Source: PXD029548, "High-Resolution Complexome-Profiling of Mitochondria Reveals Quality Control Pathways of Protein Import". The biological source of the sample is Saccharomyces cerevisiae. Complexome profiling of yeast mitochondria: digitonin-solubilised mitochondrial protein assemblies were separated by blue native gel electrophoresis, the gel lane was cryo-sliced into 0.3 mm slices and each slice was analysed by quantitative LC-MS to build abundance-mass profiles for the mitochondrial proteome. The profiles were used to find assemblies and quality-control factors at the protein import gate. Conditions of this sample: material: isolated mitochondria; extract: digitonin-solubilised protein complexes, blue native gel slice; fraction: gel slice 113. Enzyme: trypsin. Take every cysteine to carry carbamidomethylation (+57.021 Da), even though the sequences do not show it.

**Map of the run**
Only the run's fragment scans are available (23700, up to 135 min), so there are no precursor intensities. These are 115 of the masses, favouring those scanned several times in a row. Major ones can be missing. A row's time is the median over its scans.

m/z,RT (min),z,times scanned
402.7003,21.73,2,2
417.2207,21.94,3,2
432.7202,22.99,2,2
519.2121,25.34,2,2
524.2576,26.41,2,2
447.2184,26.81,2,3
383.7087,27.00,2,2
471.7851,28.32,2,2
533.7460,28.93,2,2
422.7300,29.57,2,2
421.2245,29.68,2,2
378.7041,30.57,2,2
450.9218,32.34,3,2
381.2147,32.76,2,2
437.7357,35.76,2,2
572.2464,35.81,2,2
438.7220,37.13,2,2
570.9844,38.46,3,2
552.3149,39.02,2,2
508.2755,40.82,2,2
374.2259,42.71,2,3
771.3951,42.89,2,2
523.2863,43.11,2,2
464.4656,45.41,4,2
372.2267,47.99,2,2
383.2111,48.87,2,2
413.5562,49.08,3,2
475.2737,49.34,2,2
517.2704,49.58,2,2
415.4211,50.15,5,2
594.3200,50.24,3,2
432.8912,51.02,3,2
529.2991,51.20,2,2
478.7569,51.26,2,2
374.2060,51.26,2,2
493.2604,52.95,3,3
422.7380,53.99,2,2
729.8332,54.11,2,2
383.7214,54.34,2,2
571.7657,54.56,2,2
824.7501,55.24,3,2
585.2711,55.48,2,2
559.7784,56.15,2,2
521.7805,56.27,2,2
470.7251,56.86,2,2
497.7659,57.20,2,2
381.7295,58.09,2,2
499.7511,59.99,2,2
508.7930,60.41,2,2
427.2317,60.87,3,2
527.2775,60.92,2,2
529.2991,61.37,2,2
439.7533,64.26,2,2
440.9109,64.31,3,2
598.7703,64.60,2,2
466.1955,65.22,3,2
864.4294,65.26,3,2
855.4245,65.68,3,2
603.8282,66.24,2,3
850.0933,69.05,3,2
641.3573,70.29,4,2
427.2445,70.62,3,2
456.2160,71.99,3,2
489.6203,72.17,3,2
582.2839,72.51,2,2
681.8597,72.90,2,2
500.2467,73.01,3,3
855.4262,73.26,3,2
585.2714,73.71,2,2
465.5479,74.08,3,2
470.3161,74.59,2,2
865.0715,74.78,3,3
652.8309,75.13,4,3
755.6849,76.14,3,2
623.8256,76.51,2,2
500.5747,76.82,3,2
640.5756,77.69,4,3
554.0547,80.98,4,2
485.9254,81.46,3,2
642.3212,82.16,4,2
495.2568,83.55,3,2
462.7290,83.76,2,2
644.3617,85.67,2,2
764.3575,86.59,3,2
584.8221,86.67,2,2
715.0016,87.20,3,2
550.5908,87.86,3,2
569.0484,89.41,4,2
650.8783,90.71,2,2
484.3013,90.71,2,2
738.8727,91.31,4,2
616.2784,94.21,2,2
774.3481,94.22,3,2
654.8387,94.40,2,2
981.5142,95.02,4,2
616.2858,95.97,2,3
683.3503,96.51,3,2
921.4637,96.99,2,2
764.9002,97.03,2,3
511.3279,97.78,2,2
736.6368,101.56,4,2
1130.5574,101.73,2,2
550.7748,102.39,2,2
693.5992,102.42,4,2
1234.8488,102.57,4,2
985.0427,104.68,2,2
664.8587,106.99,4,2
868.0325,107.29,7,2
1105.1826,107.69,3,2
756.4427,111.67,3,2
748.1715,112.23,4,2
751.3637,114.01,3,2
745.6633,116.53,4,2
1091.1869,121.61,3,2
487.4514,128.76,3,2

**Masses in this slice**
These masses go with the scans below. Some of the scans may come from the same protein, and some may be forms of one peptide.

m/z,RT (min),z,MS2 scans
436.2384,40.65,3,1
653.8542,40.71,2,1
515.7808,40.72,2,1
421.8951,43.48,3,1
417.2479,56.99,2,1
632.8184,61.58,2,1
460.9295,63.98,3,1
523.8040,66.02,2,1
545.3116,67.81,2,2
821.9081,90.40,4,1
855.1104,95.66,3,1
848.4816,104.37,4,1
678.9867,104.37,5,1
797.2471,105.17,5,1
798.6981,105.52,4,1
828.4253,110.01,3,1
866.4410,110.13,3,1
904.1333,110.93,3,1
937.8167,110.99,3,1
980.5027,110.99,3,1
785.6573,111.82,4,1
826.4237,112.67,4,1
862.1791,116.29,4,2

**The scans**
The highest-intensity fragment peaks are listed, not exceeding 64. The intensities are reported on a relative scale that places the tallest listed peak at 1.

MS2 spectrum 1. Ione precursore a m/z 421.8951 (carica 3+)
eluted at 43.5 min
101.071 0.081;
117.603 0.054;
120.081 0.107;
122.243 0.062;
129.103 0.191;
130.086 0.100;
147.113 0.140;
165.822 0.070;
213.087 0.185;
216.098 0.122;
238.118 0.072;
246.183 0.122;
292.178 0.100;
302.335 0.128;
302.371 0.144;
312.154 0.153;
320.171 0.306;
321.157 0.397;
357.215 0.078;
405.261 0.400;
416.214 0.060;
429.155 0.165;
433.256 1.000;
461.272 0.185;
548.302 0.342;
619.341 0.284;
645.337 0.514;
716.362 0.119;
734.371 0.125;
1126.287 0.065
Peptide call: RYLPDASSQVK - 99%
Source protein: Non-selective voltage-gated ion channel 1 (POR1, P04840)
Peak assignments: 147.113 -> y1+ +K; 246.183 -> y2+ +V; 461.272 -> y4+ +SQ; 548.302 -> y5+ +S; 619.341 -> y6+ +A; 734.371 -> y7+ +D; 416.214 -> y8++ +P; 320.171 -> b2+ +RY; 433.256 -> b3+ +L; 645.337 -> b5+ +PD; 129.103 -> y1-H2O+; 130.086 -> y1-NH3+; 357.215 -> y3-NH3+; 292.178 -> a2+; 405.261 -> a3+; 213.087 -> int(PD); 216.098 -> int(SQ); 101.071 -> immonium Q

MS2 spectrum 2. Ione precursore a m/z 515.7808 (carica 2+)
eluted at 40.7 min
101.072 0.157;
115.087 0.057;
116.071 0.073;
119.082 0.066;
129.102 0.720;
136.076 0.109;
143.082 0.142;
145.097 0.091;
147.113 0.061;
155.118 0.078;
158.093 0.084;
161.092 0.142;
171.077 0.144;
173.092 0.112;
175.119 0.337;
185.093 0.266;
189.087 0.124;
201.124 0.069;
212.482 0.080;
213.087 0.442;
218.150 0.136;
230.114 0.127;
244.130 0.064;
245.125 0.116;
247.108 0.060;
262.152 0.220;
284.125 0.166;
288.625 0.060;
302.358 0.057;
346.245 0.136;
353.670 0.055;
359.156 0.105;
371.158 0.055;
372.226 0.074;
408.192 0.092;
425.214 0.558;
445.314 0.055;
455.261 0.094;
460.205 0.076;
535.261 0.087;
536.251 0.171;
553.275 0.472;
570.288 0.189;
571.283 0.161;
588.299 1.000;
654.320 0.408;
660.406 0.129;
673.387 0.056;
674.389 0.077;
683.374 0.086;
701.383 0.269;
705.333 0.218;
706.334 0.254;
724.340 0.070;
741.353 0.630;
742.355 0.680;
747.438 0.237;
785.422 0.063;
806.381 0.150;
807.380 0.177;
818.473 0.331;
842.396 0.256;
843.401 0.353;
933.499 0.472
Peptide call: PDASSQVKAK - 99%
Source protein: Non-selective voltage-gated ion channel 1 (POR1, P04840)
Peak assignments: 147.113 -> y1+ +K; 218.150 -> y2+ +A; 346.245 -> y3+ +K; 445.314 -> y4+ +V; 660.406 -> y6+ +SQ; 747.438 -> y7+ +S; 818.473 -> y8+ +A; 933.499 -> y9+ +D; 213.087 -> b2+ +PD; 284.125 -> b3+ +A; 371.158 -> b4+ +S; 129.102 -> y1-H2O+; 201.124 -> y2-NH3+; 185.093 -> a2+; 101.072 -> immonium Q

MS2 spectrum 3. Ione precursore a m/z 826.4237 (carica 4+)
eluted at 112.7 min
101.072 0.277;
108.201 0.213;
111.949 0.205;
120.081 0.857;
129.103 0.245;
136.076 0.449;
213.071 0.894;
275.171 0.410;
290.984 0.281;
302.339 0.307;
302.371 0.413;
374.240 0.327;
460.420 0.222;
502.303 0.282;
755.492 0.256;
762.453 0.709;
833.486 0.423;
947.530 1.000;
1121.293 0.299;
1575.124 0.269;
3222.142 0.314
Peptide call: YSLGATLNNEQITTVDFFQNVNAFLQVGAK - 60%; something unlisted - 40%
Source protein: Non-selective voltage-gated ion channel 1 (POR1, P04840), if the peptide is right
Peak assignments: 275.171 -> y3+ +GAK; 374.240 -> y4+ +V; 502.303 -> y5+ +Q; 762.453 -> y7+ +FL; 833.486 -> y8+ +A; 947.530 -> y9+ +N; 129.103 -> y1-H2O+; 101.072 -> immonium Q; 120.081 -> immonium F; 136.076 -> immonium Y

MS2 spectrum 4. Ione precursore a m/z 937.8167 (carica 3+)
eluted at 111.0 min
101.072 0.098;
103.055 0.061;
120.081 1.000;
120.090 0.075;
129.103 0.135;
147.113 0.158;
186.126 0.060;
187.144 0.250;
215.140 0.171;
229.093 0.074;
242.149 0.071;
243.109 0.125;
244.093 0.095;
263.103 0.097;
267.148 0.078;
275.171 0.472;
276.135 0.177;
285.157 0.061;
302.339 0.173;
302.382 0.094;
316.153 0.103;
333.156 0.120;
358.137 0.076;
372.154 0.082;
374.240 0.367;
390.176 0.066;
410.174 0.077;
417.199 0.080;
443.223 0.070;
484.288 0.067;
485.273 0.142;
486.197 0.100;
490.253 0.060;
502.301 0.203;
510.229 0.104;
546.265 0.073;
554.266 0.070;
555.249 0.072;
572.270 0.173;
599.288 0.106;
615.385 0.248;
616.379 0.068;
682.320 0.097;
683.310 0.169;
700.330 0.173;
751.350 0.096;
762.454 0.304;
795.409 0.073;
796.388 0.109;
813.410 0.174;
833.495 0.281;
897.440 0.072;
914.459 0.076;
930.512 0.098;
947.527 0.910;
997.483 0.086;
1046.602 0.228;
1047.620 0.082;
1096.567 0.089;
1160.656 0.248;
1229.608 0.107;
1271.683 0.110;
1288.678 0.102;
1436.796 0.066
Peptide call: TLNNEQITTVDFFQNVNAFLQVGAK - 99%
Source protein: Non-selective voltage-gated ion channel 1 (POR1, P04840)
Peak assignments: 147.113 -> y1+ +K; 275.171 -> y3+ +GA; 374.240 -> y4+ +V; 502.301 -> y5+ +Q; 615.385 -> y6+ +L; 762.454 -> y7+ +F; 833.495 -> y8+ +A; 947.527 -> y9+ +N; 1046.602 -> y10+ +V; 1160.656 -> y11+ +N; 215.140 -> b2+ +TL; 443.223 -> b4+ +NN; 572.270 -> b5+ +E; 700.330 -> b6+ +Q; 813.410 -> b7+ +I; 914.459 -> b8+ +T; 1229.608 -> b11+ +TVD; 129.103 -> y1-H2O+; 485.273 -> y5-NH3+; 930.512 -> y9-NH3+; 1271.683 -> y12-NH3+; 554.266 -> b5-H2O+; 555.249 -> b5-NH3+; 682.320 -> b6-H2O+; 683.310 -> b6-NH3+; 795.409 -> b7-H2O+; 796.388 -> b7-NH3+; 897.440 -> b8-NH3+; 1096.567 -> b10-H2O+; 187.144 -> a2+; 229.093 -> int(NN); 242.149 -> int(QI); 243.109 -> int(QN); 244.093 -> int(NE); 263.103 -> int(DF); 276.135 -> int(FQ); 285.157 -> int(VNA); 316.153 -> int(TVD); 333.156 -> int(NAF); 358.137 -> int(NNE); 372.154 -> int(NEQ); 390.176 -> int(FQN); 410.174 -> int(DFF); 417.199 -> int(TTVD); 486.197 -> int(NNEQ); 101.072 -> immonium Q; 120.081 -> immonium F

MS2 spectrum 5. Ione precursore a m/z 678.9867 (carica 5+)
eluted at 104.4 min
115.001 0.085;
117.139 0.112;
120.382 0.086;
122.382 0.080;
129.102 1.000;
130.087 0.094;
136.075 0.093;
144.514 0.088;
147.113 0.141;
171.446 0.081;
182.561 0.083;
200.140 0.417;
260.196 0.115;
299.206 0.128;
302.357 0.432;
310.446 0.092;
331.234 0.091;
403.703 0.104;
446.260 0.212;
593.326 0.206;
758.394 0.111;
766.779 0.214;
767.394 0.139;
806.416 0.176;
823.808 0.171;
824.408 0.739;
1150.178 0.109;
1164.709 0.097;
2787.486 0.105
Peptide call: AKVSDSGIVTLAYKQLLRPGVTLGVGSSFDALK - 90%
Source protein: Non-selective voltage-gated ion channel 1 (POR1, P04840)
Peak assignments: 147.113 -> y1+ +K; 260.196 -> y2+ +L; 331.234 -> y3+ +A; 446.260 -> y4+ +D; 593.326 -> y5+ +F; 767.394 -> y7+ +SS; 824.408 -> y8+ +G; 200.140 -> b2+ +AK; 299.206 -> b3+ +V; 758.394 -> b8+; 766.779 -> b22+++; 129.102 -> y1-H2O+; 130.087 -> y1-NH3+; 806.416 -> y8-H2O+; 403.703 -> y8-H2O++; 136.075 -> immonium Y

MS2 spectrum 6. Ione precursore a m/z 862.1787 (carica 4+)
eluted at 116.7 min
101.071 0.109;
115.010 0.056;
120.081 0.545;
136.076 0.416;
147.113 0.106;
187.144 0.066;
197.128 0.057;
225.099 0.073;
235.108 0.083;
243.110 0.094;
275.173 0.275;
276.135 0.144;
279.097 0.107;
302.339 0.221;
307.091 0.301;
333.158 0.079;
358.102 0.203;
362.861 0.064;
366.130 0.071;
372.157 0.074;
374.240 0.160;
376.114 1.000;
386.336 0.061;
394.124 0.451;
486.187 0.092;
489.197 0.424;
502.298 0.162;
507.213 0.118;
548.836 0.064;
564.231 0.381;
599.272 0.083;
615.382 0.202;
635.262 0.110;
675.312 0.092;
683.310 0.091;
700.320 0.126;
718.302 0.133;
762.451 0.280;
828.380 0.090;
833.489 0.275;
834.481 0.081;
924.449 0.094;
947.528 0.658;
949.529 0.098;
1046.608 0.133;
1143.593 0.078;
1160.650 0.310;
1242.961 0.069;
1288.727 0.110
Against scan 4, this peptide measures about 634.26 Da heavier. Shared peaks include scan 4's y4+, y5+, y6+, y7+, y8+, y9+, y10+ and y11+.
Peptide call: (+27.99)-DYSLGATLNNEQITTVDFFQNVNAFLQVGAK - 90%
Source protein: Non-selective voltage-gated ion channel 1 (POR1, P04840)
Peak assignments: 147.113 -> y1+ +K; 275.173 -> y3+ +GA; 374.240 -> y4+ +V; 502.298 -> y5+ +Q; 615.382 -> y6+ +L; 762.451 -> y7+ +F; 833.489 -> y8+ +A; 947.528 -> y9+ +N; 1046.608 -> y10+ +V; 1160.650 -> y11+ +N; 307.091 -> b2+ +(+27.99)-DY; 394.124 -> b3+ +S; 507.213 -> b4+ +L; 564.231 -> b5+ +G; 635.262 -> b6+ +A; 376.114 -> b3-H2O+; 489.197 -> b4-H2O+; 718.302 -> b7-H2O+; 279.097 -> a2+; 366.130 -> a3+; 243.110 -> int(QN); 276.135 -> int(FQ); 333.158 -> int(NAF); 101.071 -> immonium Q; 120.081 -> immonium F; 136.076 -> immonium Y

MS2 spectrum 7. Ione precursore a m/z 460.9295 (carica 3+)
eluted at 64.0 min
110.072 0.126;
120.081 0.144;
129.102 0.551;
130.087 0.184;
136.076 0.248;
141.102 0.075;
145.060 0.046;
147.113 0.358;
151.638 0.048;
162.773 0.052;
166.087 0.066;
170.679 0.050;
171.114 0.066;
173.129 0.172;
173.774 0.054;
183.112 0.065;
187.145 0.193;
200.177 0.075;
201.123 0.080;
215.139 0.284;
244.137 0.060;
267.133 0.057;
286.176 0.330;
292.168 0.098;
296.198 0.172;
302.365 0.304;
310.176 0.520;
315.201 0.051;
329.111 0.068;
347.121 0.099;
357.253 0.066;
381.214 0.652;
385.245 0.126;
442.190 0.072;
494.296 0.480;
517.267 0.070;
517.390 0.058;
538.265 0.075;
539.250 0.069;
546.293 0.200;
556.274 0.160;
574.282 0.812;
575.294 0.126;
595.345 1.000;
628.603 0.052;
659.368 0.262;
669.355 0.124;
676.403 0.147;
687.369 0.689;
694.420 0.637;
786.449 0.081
Peptide call: KVSDSGIVTLAYK - 99%
Source protein: Non-selective voltage-gated ion channel 1 (POR1, P04840)
Peak assignments: 147.113 -> y1+ +K; 310.176 -> y2+ +Y; 381.214 -> y3+ +A; 494.296 -> y4+ +L; 595.345 -> y5+ +T; 694.420 -> y6+ +V; 315.201 -> b3+ +KVS; 517.267 -> b5+ +DS; 574.282 -> b6+ +G; 687.369 -> b7+ +I; 786.449 -> b8+ +V; 129.102 -> y1-H2O+; 130.087 -> y1-NH3+; 292.168 -> y2-H2O+; 676.403 -> y6-H2O+; 556.274 -> b6-H2O+; 669.355 -> b7-H2O+; 200.177 -> a2+; 546.293 -> a6+; 145.060 -> int(SG); 171.114 -> int(GI); 173.129 -> int(VT-CO); 183.112 -> int(VT-H2O); 187.145 -> int(TL-CO); 201.123 -> int(VT); 215.139 -> int(TL); 286.176 -> int(TLA); 347.121 -> int(SDSG); 385.245 -> int(VTLA); 136.076 -> immonium Y

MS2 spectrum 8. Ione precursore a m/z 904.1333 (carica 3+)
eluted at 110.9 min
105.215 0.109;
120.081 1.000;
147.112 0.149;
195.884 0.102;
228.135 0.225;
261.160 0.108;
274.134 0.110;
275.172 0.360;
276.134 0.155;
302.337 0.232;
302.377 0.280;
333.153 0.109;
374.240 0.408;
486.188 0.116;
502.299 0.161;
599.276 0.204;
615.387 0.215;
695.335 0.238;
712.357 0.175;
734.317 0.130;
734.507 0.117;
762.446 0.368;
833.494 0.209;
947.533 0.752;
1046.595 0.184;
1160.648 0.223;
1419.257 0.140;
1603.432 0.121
Relative to scan 4, the neutral mass is about 101.05 Da lighter. The peaks in common include scan 4's y4+, y5+, y6+, y7+, y8+, y9+, y10+ and y11+. Moved by the same mass: scan 4's b6+ to 599.276 (b5+ here), b7+ to 712.357 (b6+ here).
Peptide call: LNNEQITTVDFFQNVNAFLQVGAK - 99%
Source protein: Non-selective voltage-gated ion channel 1 (POR1, P04840)
Peak assignments: 147.112 -> y1+ +K; 275.172 -> y3+ +GA; 374.240 -> y4+ +V; 502.299 -> y5+ +Q; 615.387 -> y6+ +L; 762.446 -> y7+ +F; 833.494 -> y8+ +A; 947.533 -> y9+ +N; 1046.595 -> y10+ +V; 1160.648 -> y11+ +N; 228.135 -> b2+ +LN; 599.276 -> b5+ +NEQ; 712.357 -> b6+ +I; 695.335 -> b6-NH3+; 261.160 -> int(FL); 276.134 -> int(FQ); 333.153 -> int(NAF); 120.081 -> immonium F

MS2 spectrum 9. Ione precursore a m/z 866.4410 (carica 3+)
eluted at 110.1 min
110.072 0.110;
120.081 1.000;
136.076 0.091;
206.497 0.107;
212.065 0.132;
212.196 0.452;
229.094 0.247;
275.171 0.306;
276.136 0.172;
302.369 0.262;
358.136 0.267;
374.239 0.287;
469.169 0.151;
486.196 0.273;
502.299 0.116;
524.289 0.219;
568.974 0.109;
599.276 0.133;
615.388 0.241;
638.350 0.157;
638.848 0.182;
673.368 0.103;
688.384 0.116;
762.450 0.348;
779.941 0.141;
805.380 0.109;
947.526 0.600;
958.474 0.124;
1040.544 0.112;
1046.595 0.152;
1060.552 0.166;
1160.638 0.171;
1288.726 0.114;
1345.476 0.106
Relative to scan 8, the neutral mass is about 113.08 Da lighter. Recurring here: that scan's y3+, y4+, y5+, y6+, y7+, y9+, y10+ and y11+. Shifted by that mass: scan 8's b5+ to 486.196 (b4+ here), b6+ to 599.276 (b5+ here).
Peptide call: NNEQITTVDFFQNVNAFLQVGAK - 99%
Source protein: Non-selective voltage-gated ion channel 1 (POR1, P04840)
Peak assignments: 275.171 -> y3+ +GAK; 374.239 -> y4+ +V; 502.299 -> y5+ +Q; 615.388 -> y6+ +L; 762.450 -> y7+ +F; 947.526 -> y9+ +NA; 1046.595 -> y10+ +V; 1160.638 -> y11+ +N; 1288.726 -> y12+ +Q; 229.094 -> b2+ +NN; 358.136 -> b3+ +E; 486.196 -> b4+ +Q; 599.276 -> b5+ +I; 212.065 -> b2-NH3+; 469.169 -> b4-NH3+; 276.136 -> int(FQ); 120.081 -> immonium F

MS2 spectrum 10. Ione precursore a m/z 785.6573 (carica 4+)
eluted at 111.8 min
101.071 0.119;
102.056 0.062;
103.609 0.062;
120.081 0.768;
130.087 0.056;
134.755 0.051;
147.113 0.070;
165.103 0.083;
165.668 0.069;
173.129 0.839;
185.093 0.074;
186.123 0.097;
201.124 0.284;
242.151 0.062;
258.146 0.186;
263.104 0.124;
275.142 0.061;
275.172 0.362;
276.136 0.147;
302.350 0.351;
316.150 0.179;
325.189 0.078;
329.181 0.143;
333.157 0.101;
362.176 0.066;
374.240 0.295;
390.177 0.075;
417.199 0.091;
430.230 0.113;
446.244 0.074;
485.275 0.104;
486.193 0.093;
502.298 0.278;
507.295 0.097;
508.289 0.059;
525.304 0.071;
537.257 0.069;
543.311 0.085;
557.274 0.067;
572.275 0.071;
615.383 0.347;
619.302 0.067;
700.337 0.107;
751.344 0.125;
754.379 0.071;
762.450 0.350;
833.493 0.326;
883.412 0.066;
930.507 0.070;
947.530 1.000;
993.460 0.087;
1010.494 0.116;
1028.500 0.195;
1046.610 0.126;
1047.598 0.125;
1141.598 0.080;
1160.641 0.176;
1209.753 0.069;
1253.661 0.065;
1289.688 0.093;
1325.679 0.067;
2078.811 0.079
Relative to scan 4, this peptide measures about 328.17 Da heavier. The peaks in common include that scan's y4+, y5+, y6+, y7+, y8+, y9+, y10+ and y11+. Shifted by that mass: that scan's b2+ to 543.311 (b6+ here), b6+ to 1028.500 (b10+ here), b7+ to 1141.598 (b11+ here).
Peptide call: SLGATLNNEQITTVDFFQNVNAFLQVGAK - 99%
Source protein: Non-selective voltage-gated ion channel 1 (POR1, P04840)
Peak assignments: 147.113 -> y1+ +K; 275.172 -> y3+ +GA; 374.240 -> y4+ +V; 502.298 -> y5+ +Q; 615.383 -> y6+ +L; 762.450 -> y7+ +F; 833.493 -> y8+ +A; 947.530 -> y9+ +N; 1046.610 -> y10+ +V; 1160.641 -> y11+ +N; 201.124 -> b2+ +SL; 258.146 -> b3+ +G; 329.181 -> b4+ +A; 430.230 -> b5+ +T; 543.311 -> b6+ +L; 1028.500 -> b10+; 1141.598 -> b11+ +I; 130.087 -> y1-NH3+; 485.275 -> y5-NH3+; 930.507 -> y9-NH3+; 525.304 -> b6-H2O+; 754.379 -> b8-NH3+; 883.412 -> b9-NH3+; 1010.494 -> b10-H2O+; 1325.679 -> b13-H2O+; 173.129 -> a2+; 242.151 -> int(QI); 263.104 -> int(DF); 276.136 -> int(FQ); 316.150 -> int(TVD); 333.157 -> int(NAF); 390.177 -> int(FQN); 417.199 -> int(TTVD); 486.193 -> int(NNEQ); 101.071 -> immonium Q; 102.056 -> immonium E; 120.081 -> immonium F

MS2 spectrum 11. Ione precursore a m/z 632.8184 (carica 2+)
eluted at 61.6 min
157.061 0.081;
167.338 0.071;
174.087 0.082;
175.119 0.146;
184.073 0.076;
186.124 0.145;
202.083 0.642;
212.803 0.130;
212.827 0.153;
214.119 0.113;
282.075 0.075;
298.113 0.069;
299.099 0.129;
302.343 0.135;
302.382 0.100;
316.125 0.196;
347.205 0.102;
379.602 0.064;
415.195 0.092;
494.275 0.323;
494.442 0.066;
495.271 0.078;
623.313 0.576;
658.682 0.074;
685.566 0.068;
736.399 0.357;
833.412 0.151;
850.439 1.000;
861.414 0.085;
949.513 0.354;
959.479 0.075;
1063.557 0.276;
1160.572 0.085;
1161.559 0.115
Peptide call: NSNVNIEFATR - 99%
Source protein: Non-selective voltage-gated ion channel 1 (POR1, P04840)
Peak assignments: 175.119 -> y1+ +R; 347.205 -> y3+ +AT; 494.275 -> y4+ +F; 623.313 -> y5+ +E; 736.399 -> y6+ +I; 850.439 -> y7+ +N; 949.513 -> y8+ +V; 1063.557 -> y9+ +N; 202.083 -> b2+ +NS; 316.125 -> b3+ +N; 415.195 -> b4+ +V; 833.412 -> y7-NH3+; 184.073 -> b2-H2O+; 298.113 -> b3-H2O+; 299.099 -> b3-NH3+; 174.087 -> a2+; 186.124 -> int(NV-CO); 214.119 -> int(NV)

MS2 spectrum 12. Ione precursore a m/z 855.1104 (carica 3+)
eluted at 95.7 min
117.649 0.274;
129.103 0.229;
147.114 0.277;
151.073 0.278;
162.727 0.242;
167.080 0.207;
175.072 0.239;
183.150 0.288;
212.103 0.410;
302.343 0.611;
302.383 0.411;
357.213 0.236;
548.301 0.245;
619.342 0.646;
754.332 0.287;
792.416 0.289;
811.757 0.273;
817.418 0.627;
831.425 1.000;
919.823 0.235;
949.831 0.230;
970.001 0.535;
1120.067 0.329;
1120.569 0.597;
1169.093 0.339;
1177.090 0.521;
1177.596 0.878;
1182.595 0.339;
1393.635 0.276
Compared with scan 1, this peptide measures about 1299.65 Da heavier. Recurring here: scan 1's y1+, y5+ and y6+.
Peptide call: LPNSNVNIEFATRYLPDASSQVK - 90%
Source protein: Non-selective voltage-gated ion channel 1 (POR1, P04840)
Peak assignments: 147.114 -> y1+ +K; 548.301 -> y5+; 619.342 -> y6+ +A; 831.425 -> y8+ +PD; 970.001 -> y17++; 1120.067 -> y20++ +SNV; 1177.090 -> y21++ +N; 817.418 -> y22+++ +P; 129.103 -> y1-H2O+; 357.213 -> y3-NH3+; 1182.595 -> b11-NH3+; 183.150 -> a2+; 1120.569 -> y20++ iso1; 1177.596 -> y21++ iso1

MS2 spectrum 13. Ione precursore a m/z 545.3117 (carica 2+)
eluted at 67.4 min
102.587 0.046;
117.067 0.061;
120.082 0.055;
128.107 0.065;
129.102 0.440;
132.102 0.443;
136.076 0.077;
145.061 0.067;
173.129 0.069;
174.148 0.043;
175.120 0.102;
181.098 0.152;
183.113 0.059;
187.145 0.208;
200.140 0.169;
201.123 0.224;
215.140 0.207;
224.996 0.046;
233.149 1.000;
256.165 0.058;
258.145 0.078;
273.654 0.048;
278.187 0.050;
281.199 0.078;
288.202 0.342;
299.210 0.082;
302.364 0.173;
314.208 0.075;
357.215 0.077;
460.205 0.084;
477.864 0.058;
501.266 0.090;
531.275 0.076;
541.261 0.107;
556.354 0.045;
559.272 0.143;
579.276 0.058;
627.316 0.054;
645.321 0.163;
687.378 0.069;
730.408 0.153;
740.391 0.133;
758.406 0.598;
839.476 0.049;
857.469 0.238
Relative to scan 5, the neutral mass is about 2301.29 Da lighter. Recurring here: scan 5's b2+, b3+ and b8+.
Peptide call: AKVSDSGIVTL - 99%
Source protein: Non-selective voltage-gated ion channel 1 (POR1, P04840)
Peak assignments: 132.102 -> y1+ +L; 233.149 -> y2+ +T; 200.140 -> b2+ +AK; 299.210 -> b3+ +V; 501.266 -> b5+ +SD; 645.321 -> b7+ +SG; 758.406 -> b8+ +I; 857.469 -> b9+ +V; 215.140 -> y2-H2O+; 314.208 -> y3-H2O+; 183.113 -> b2-NH3+; 281.199 -> b3-H2O+; 627.316 -> b7-H2O+; 740.391 -> b8-H2O+; 730.408 -> a8+; 117.067 -> int(SG-CO); 145.061 -> int(SG); 173.129 -> int(VT-CO); 201.123 -> int(VT); 258.145 -> int(SGI); 357.215 -> int(SGIV)

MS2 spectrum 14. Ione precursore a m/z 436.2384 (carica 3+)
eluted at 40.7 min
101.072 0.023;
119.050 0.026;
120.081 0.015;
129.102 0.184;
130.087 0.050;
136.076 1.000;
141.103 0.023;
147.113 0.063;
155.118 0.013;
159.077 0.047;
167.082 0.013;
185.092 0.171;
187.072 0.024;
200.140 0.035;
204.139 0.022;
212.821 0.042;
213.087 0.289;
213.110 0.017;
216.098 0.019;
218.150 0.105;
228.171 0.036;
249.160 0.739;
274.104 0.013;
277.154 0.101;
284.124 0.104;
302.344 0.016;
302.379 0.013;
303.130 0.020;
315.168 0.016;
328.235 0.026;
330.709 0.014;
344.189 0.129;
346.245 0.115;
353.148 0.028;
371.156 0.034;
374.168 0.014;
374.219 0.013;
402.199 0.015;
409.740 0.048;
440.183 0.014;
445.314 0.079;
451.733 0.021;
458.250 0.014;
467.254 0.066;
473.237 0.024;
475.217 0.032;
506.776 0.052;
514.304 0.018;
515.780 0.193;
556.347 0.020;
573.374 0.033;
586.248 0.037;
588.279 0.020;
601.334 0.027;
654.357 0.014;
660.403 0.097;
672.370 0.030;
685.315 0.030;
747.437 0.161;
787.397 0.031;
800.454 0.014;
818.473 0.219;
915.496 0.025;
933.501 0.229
Relative to scan 2, the neutral mass is about 276.15 Da heavier. The peaks in common include that scan's y1+, y2+, y3+, y4+, y6+, y7+, y8+ and y9+.
Peptide call: YLPDASSQVKAK - 99%
Source protein: Non-selective voltage-gated ion channel 1 (POR1, P04840)
Peak assignments: 147.113 -> y1+ +K; 218.150 -> y2+ +A; 346.245 -> y3+ +K; 445.314 -> y4+ +V; 573.374 -> y5+ +Q; 660.403 -> y6+ +S; 330.709 -> y6++; 747.437 -> y7+ +S; 374.219 -> y7++; 818.473 -> y8+ +A; 409.740 -> y8++; 933.501 -> y9+ +D; 467.254 -> y9++; 515.780 -> y10++ +P; 344.189 -> y10+++; 277.154 -> b2+ +YL; 129.102 -> y1-H2O+; 130.087 -> y1-NH3+; 200.140 -> y2-H2O+; 328.235 -> y3-H2O+; 556.347 -> y5-NH3+; 915.496 -> y9-H2O+; 458.250 -> y9-H2O++; 506.776 -> y10-H2O++; 249.160 -> a2+; 159.077 -> int(AS); 185.092 -> int(PD-CO); 187.072 -> int(DA); 213.087 -> int(PD); 216.098 -> int(SQ); 228.171 -> int(VK); 274.104 -> int(DAS); 284.124 -> int(PDA); 303.130 -> int(SSQ); 315.168 -> int(SQV); 371.156 -> int(PDAS); 374.168 -> int(ASSQ); 402.199 -> int(SSQV); 586.248 -> int(PDASSQ); 101.072 -> immonium Q; 136.076 -> immonium Y

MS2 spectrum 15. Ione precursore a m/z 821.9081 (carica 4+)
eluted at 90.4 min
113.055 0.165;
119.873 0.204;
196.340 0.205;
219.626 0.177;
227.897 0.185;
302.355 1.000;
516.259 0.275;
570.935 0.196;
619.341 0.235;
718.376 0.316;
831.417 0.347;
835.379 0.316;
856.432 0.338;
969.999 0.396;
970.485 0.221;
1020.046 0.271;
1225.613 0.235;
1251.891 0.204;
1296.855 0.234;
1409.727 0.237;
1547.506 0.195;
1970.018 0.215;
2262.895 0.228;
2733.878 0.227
Against scan 12, the neutral mass is about 721.29 Da heavier. Recurring here: scan 12's y6+, y8+ and y17++.
Peptide call: ATM(+15.99)NCKLPNSNVNIEFATRYLPDASSQVK - 60%; something unlisted - 40%
Source protein: Non-selective voltage-gated ion channel 1 (POR1, P04840), if the peptide is right
Peak assignments: 619.341 -> y6+; 831.417 -> y8+ +PD; 718.376 -> y13++; 856.432 -> y15++ +EF; 969.999 -> y17++ +NI; 1225.613 -> y22++; 835.379 -> b7+; 516.259 -> int(NCKL)

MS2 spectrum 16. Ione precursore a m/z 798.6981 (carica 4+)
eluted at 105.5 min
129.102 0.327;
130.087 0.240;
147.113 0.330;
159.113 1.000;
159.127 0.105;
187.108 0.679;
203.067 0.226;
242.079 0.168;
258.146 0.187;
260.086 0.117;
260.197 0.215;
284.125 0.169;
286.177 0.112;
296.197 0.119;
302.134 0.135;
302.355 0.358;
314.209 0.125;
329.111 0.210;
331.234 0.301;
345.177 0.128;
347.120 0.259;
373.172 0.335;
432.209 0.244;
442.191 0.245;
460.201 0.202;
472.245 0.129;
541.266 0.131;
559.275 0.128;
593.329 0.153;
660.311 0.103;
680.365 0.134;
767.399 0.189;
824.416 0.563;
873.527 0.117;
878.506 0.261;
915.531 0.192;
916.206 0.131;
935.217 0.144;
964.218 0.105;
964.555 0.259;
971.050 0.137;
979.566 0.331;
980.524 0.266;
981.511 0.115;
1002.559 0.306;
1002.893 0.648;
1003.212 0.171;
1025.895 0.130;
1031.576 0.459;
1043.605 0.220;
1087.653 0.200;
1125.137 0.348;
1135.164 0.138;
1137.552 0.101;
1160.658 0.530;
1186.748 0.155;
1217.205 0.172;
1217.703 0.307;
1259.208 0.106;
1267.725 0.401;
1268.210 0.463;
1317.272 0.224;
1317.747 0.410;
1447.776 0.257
Against scan 5, the neutral mass is about 199.13 Da lighter. Shared peaks include that scan's y1+, y2+, y3+, y5+, y7+ and y8+.
Peptide call: VSDSGIVTLAYKQLLRPGVTLGVGSSFDALK - 99%
Source protein: Non-selective voltage-gated ion channel 1 (POR1, P04840)
Peak assignments: 147.113 -> y1+ +K; 260.197 -> y2+ +L; 331.234 -> y3+ +A; 593.329 -> y5+ +FD; 680.365 -> y6+ +S; 767.399 -> y7+ +S; 824.416 -> y8+ +G; 1447.776 -> y15+; 915.531 -> y18++ +LLR; 979.566 -> y19++ +Q; 1043.605 -> y20++ +K; 1125.137 -> y21++ +Y; 1160.658 -> y22++ +A; 1217.205 -> y23++ +L; 1267.725 -> y24++ +T; 1317.272 -> y25++ +V; 878.506 -> y25+++; 916.206 -> y26+++ +I; 935.217 -> y27+++ +G; 964.218 -> y28+++ +S; 1002.559 -> y29+++ +D; 1031.576 -> y30+++ +S; 187.108 -> b2+ +VS; 302.134 -> b3+ +D; 559.275 -> b6+ +SGI; 1135.164 -> b22++; 129.102 -> y1-H2O+; 130.087 -> y1-NH3+; 314.209 -> y3-NH3+; 971.050 -> y19-NH3++; 1259.208 -> y24-NH3++; 284.125 -> b3-H2O+; 541.266 -> b6-H2O+; 159.113 -> a2+; 203.067 -> int(SD); 242.079 -> int(DSG-H2O); 258.146 -> int(SGI); 260.086 -> int(DSG); 286.177 -> int(TLA); 347.120 -> int(SDSG); 373.172 -> int(DSGI); 964.555 -> y28+++ iso1; 1002.893 -> y29+++ iso1; 1217.703 -> y23++ iso1

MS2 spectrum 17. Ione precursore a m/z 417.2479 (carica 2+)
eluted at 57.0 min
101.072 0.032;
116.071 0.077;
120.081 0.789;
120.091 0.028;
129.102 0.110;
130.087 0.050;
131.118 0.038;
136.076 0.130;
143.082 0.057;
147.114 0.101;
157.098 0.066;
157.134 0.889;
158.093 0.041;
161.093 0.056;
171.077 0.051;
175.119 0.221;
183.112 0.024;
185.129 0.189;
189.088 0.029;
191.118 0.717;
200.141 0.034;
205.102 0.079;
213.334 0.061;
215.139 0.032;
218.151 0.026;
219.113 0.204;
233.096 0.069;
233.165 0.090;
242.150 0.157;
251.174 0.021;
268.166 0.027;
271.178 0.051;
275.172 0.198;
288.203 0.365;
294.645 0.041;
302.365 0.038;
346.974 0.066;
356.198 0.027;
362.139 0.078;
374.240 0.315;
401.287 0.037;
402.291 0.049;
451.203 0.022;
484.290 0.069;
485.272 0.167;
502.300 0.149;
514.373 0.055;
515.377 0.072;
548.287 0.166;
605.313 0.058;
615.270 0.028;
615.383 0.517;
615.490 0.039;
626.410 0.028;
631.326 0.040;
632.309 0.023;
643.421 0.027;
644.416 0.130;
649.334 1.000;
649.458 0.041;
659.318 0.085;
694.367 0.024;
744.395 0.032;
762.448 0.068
Compared with scan 9, the neutral mass is about 1763.82 Da lighter. Recurring here: that scan's y3+, y4+, y5+, y6+ and y7+.
Peptide call: AFLQVGAK - 99%
Source protein: Non-selective voltage-gated ion channel 1 (POR1, P04840)
Peak assignments: 147.114 -> y1+ +K; 218.151 -> y2+ +A; 275.172 -> y3+ +G; 374.240 -> y4+ +V; 502.300 -> y5+ +Q; 615.383 -> y6+ +L; 762.448 -> y7+ +F; 219.113 -> b2+ +AF; 129.102 -> y1-H2O+; 130.087 -> y1-NH3+; 200.141 -> y2-H2O+; 485.272 -> y5-NH3+; 191.118 -> a2+; 101.072 -> immonium Q; 120.081 -> immonium F

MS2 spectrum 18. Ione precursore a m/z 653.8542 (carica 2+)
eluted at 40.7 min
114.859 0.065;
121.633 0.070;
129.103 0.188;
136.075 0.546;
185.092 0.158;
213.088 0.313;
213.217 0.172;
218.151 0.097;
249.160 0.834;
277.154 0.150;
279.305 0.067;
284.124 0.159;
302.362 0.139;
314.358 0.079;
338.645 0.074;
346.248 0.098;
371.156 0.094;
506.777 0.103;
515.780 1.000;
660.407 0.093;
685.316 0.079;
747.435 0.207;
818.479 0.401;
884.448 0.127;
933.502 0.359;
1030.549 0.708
The same neutral mass as scan 14, in a different charge state and at about the same time. Recurring here: that scan's b2+, y2+, y3+, y6+, y7+, y8+, y9+ and y10++.
Peptide call: YLPDASSQVKAK - 99%
Source protein: Non-selective voltage-gated ion channel 1 (POR1, P04840)
Peak assignments: 218.151 -> y2+ +AK; 346.248 -> y3+ +K; 660.407 -> y6+ +SQV; 747.435 -> y7+ +S; 818.479 -> y8+ +A; 933.502 -> y9+ +D; 1030.549 -> y10+ +P; 515.780 -> y10++; 277.154 -> b2+ +YL; 129.103 -> y1-H2O+; 506.777 -> y10-H2O++; 249.160 -> a2+; 185.092 -> int(PD-CO); 213.088 -> int(PD); 284.124 -> int(PDA); 371.156 -> int(PDAS); 136.075 -> immonium Y

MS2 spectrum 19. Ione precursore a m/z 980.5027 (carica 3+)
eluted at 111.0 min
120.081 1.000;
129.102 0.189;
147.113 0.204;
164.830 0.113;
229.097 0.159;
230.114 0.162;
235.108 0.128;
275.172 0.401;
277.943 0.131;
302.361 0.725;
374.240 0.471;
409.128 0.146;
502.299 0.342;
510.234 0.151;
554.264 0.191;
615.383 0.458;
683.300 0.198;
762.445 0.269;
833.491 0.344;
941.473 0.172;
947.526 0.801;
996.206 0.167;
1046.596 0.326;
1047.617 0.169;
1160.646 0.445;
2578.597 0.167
Relative to scan 4, the neutral mass is about 128.06 Da heavier. Recurring here: scan 4's y4+, y5+, y6+, y7+, y8+, y9+, y10+ and y11+. Shifted by that mass: that scan's b7+ to 941.473 (b9+ here).
Peptide call: GATLNNEQITTVDFFQNVNAFLQVGAK - 90%
Source protein: Non-selective voltage-gated ion channel 1 (POR1, P04840)
Peak assignments: 147.113 -> y1+ +K; 275.172 -> y3+ +GA; 374.240 -> y4+ +V; 502.299 -> y5+ +Q; 615.383 -> y6+ +L; 762.445 -> y7+ +F; 833.491 -> y8+ +A; 947.526 -> y9+ +N; 1046.596 -> y10+ +V; 1160.646 -> y11+ +N; 230.114 -> b3+ +GAT; 941.473 -> b9+; 129.102 -> y1-H2O+; 554.264 -> b6-NH3+; 683.300 -> b7-NH3+; 120.081 -> immonium F

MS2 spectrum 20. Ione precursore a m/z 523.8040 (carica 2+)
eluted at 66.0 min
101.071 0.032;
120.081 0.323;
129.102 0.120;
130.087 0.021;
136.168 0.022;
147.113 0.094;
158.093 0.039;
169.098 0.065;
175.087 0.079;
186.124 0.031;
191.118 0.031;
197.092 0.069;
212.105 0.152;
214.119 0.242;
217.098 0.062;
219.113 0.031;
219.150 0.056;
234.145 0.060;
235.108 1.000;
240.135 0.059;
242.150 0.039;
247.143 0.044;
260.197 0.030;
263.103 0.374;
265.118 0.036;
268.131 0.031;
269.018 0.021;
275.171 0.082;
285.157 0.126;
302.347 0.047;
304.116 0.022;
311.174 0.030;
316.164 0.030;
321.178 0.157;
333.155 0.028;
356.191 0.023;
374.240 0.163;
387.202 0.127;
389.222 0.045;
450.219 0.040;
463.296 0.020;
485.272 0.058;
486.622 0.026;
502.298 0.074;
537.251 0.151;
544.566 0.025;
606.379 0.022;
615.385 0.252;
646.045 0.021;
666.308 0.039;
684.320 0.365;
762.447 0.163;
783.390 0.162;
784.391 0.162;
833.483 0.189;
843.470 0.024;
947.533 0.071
Against scan 17, this peptide measures about 213.11 Da heavier. Recurring here: that scan's y1+, y3+, y4+, y5+, y6+ and y7+.
Peptide call: VNAFLQVGAK - 99%
Source protein: Non-selective voltage-gated ion channel 1 (POR1, P04840)
Peak assignments: 147.113 -> y1+ +K; 275.171 -> y3+ +GA; 374.240 -> y4+ +V; 502.298 -> y5+ +Q; 615.385 -> y6+ +L; 762.447 -> y7+ +F; 833.483 -> y8+ +A; 947.533 -> y9+ +N; 214.119 -> b2+ +VN; 285.157 -> b3+ +A; 129.102 -> y1-H2O+; 130.087 -> y1-NH3+; 485.272 -> y5-NH3+; 197.092 -> b2-NH3+; 268.131 -> b3-NH3+; 186.124 -> a2+; 333.155 -> int(NAF); 356.191 -> int(QVGA); 101.071 -> immonium Q; 120.081 -> immonium F

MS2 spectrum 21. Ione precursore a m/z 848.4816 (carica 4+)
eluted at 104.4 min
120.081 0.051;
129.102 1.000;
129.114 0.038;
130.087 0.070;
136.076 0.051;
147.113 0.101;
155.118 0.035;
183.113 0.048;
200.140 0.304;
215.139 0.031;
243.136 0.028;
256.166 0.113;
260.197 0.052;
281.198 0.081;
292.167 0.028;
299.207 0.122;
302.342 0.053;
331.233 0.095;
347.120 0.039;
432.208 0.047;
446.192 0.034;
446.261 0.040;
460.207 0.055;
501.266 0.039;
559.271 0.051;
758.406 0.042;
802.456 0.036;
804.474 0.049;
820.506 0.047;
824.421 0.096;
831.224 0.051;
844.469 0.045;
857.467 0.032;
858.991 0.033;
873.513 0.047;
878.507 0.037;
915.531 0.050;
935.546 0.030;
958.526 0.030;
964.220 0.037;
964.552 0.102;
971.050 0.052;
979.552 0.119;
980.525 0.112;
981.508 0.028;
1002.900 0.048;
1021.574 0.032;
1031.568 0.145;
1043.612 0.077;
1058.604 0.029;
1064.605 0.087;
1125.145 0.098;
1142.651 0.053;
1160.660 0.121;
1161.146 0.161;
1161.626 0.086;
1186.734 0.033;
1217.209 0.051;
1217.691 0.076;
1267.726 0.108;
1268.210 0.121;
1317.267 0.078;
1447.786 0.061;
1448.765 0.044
Same neutral mass as scan 5, in a different charge state and at about the same time. Shared peaks include that scan's b2+, b3+, b8+, y1+, y2+, y3+, y4+ and y8+.
Peptide call: AKVSDSGIVTLAYKQLLRPGVTLGVGSSFDALK - 99%
Source protein: Non-selective voltage-gated ion channel 1 (POR1, P04840)
Peak assignments: 147.113 -> y1+ +K; 260.197 -> y2+ +L; 331.233 -> y3+ +A; 446.261 -> y4+ +D; 824.421 -> y8+; 1447.786 -> y15+; 802.456 -> y16++ +R; 858.991 -> y17++ +L; 915.531 -> y18++ +L; 979.552 -> y19++ +Q; 1043.612 -> y20++ +K; 1125.145 -> y21++ +Y; 1160.660 -> y22++ +A; 1217.209 -> y23++ +L; 1267.726 -> y24++ +T; 1317.267 -> y25++ +V; 878.507 -> y25+++; 964.220 -> y28+++ +SGI; 1031.568 -> y30+++ +SD; 1064.605 -> y31+++ +V; 200.140 -> b2+ +AK; 299.207 -> b3+ +V; 501.266 -> b5+ +SD; 758.406 -> b8+ +SGI; 857.467 -> b9+ +V; 958.526 -> b10+ +T; 1142.651 -> b12+ +LA; 804.474 -> b23+++; 129.102 -> y1-H2O+; 130.087 -> y1-NH3+; 971.050 -> y19-NH3++; 183.113 -> b2-NH3+; 281.198 -> b3-H2O+; 215.139 -> int(TL); 292.167 -> int(YK); 347.120 -> int(SDSG); 120.081 -> immonium F; 129.114 -> immonium R; 136.076 -> immonium Y; 964.552 -> y28+++ iso1

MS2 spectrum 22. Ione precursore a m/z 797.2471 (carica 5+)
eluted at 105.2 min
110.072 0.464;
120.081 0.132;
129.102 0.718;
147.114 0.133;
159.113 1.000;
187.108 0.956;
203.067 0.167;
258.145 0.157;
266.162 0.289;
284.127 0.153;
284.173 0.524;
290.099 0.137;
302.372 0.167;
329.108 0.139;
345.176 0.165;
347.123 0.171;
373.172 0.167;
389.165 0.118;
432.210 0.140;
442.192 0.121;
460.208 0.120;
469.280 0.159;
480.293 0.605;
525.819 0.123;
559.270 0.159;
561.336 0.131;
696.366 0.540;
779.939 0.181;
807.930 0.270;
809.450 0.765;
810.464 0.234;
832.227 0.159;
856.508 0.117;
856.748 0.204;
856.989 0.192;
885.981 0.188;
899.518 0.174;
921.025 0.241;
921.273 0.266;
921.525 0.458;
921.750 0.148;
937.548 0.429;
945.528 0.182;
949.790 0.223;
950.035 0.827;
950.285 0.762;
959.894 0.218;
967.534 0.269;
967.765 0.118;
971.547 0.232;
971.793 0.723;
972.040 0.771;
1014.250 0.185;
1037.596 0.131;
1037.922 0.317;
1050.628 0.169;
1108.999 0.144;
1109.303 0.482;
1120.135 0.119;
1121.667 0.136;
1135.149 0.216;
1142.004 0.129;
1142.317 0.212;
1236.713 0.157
Relative to scan 16, this peptide measures about 790.44 Da heavier. The peaks in common include that scan's b2+, b6+, b22++ and y1+. Moved by the same mass, divided by the ion's charge: that scan's y2+ to 1050.628 (y9+ here), y3+ to 1121.667 (y10+ here), y25+++ to 1142.004 (y32+++ here).
Peptide call: VSDSGIVTLAYKQLLRPGVTLGVGSSFDALKLSEPVHK - 90%
Source protein: Non-selective voltage-gated ion channel 1 (POR1, P04840)
Peak assignments: 147.114 -> y1+ +K; 284.173 -> y2+ +H; 480.293 -> y4+ +PV; 696.366 -> y6+ +SE; 809.450 -> y7+ +L; 937.548 -> y8+ +K; 469.280 -> y8++; 1050.628 -> y9+ +L; 525.819 -> y9++; 1121.667 -> y10+ +A; 561.336 -> y10++; 1236.713 -> y11+ +D; 807.930 -> y15++; 885.981 -> y17++ +GV; 1037.596 -> y29+++; 1142.004 -> y32+++ +VTL; 187.108 -> b2+ +VS; 389.165 -> b4+ +DS; 559.270 -> b6+ +GI; 921.525 -> b17++; 950.035 -> b18++ +G; 1135.149 -> b22++; 129.102 -> y1-H2O+; 266.162 -> y2-H2O+; 284.127 -> b3-H2O+; 159.113 -> a2+; 203.067 -> int(SD); 258.145 -> int(SGI); 290.099 -> int(SDS); 347.123 -> int(SDSG); 373.172 -> int(DSGI); 110.072 -> immonium H; 120.081 -> immonium F; 1037.922 -> y29+++ iso1

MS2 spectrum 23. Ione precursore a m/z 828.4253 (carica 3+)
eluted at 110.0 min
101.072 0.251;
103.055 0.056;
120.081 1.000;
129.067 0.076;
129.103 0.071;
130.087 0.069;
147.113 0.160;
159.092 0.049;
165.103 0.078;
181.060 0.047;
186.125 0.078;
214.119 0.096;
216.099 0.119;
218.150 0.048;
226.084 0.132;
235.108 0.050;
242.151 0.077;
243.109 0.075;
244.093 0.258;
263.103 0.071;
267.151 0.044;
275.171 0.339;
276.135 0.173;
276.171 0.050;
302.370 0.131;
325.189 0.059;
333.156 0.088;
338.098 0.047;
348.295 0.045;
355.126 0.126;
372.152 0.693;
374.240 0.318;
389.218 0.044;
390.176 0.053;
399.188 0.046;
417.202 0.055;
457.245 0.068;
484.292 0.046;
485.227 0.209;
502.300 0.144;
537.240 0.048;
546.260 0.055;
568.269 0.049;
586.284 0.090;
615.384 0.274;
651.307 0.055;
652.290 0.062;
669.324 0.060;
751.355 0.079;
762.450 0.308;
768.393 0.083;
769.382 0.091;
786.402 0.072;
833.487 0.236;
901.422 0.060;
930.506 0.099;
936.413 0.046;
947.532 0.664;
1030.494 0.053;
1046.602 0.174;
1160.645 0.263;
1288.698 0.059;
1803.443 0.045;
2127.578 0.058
Relative to scan 9, the neutral mass is about 114.05 Da lighter. Recurring here: scan 9's y4+, y5+, y6+, y7+, y9+, y10+, y11+ and y12+. Shifted by that mass: scan 9's b3+ to 244.093 (b2+ here), b4+ to 372.152 (b3+ here).
Peptide call: NEQITTVDFFQNVNAFLQVGAK - 99%
Source protein: Non-selective voltage-gated ion channel 1 (POR1, P04840)
Peak assignments: 147.113 -> y1+ +K; 218.150 -> y2+ +A; 275.171 -> y3+ +G; 374.240 -> y4+ +V; 502.300 -> y5+ +Q; 615.384 -> y6+ +L; 762.450 -> y7+ +F; 833.487 -> y8+ +A; 947.532 -> y9+ +N; 1046.602 -> y10+ +V; 1160.645 -> y11+ +N; 1288.698 -> y12+ +Q; 244.093 -> b2+ +NE; 372.152 -> b3+ +Q; 586.284 -> b5+ +IT; 786.402 -> b7+ +TV; 901.422 -> b8+ +D; 129.103 -> y1-H2O+; 130.087 -> y1-NH3+; 930.506 -> y9-NH3+; 226.084 -> b2-H2O+; 355.126 -> b3-NH3+; 568.269 -> b5-H2O+; 669.324 -> b6-H2O+; 768.393 -> b7-H2O+; 1030.494 -> b9-H2O+; 216.099 -> a2+; 129.067 -> int(GA); 186.125 -> int(NV-CO); 214.119 -> int(NV); 235.108 -> int(DF-CO); 242.151 -> int(QI); 243.109 -> int(QN); 263.103 -> int(DF); 276.135 -> int(FQ); 333.156 -> int(NAF); 389.218 -> int(FLQ); 390.176 -> int(FQN); 101.072 -> immonium Q; 120.081 -> immonium F

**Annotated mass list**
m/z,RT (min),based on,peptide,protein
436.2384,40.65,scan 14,YLPDASSQVKAK,POR1
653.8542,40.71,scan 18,YLPDASSQVKAK,POR1
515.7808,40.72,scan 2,PDASSQVKAK,POR1
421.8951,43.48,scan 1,RYLPDASSQVK,POR1
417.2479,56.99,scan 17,AFLQVGAK,POR1
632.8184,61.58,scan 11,NSNVNIEFATR,POR1
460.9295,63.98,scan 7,KVSDSGIVTLAYK,POR1
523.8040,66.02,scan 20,VNAFLQVGAK,POR1
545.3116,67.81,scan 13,AKVSDSGIVTL,POR1
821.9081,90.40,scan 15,ATM(+15.99)NCKLPNSNVNIEFATRYLPDASSQVK (uncertain),"POR1, if the peptide is right"
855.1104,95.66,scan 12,LPNSNVNIEFATRYLPDASSQVK,POR1
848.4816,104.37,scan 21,AKVSDSGIVTLAYKQLLRPGVTLGVGSSFDALK,POR1
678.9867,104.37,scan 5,AKVSDSGIVTLAYKQLLRPGVTLGVGSSFDALK,POR1
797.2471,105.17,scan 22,VSDSGIVTLAYKQLLRPGVTLGVGSSFDALKLSEPVHK,POR1
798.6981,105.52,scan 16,VSDSGIVTLAYKQLLRPGVTLGVGSSFDALK,POR1
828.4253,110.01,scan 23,NEQITTVDFFQNVNAFLQVGAK,POR1
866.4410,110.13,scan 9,NNEQITTVDFFQNVNAFLQVGAK,POR1
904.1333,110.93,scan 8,LNNEQITTVDFFQNVNAFLQVGAK,POR1
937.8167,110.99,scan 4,TLNNEQITTVDFFQNVNAFLQVGAK,POR1
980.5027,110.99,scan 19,GATLNNEQITTVDFFQNVNAFLQVGAK,POR1
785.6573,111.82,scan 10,SLGATLNNEQITTVDFFQNVNAFLQVGAK,POR1
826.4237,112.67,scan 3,YSLGATLNNEQITTVDFFQNVNAFLQVGAK (uncertain),"POR1, if the peptide is right"
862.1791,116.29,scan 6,(+27.99)-DYSLGATLNNEQITTVDFFQNVNAFLQVGAK,POR1

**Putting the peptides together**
- Scans 1, 2, 4, 5, 6, 7, 8, 9, 10, 11, 12, 13, 14, 16, 17, 18, 19, 20, 21, 22 and 23: 19 peptides of Non-selective voltage-gated ion channel 1 (POR1, P04840). These scans cover residues 175-205 and 212-274 of its 283 residues. Scans 3 and 15 may belong here too.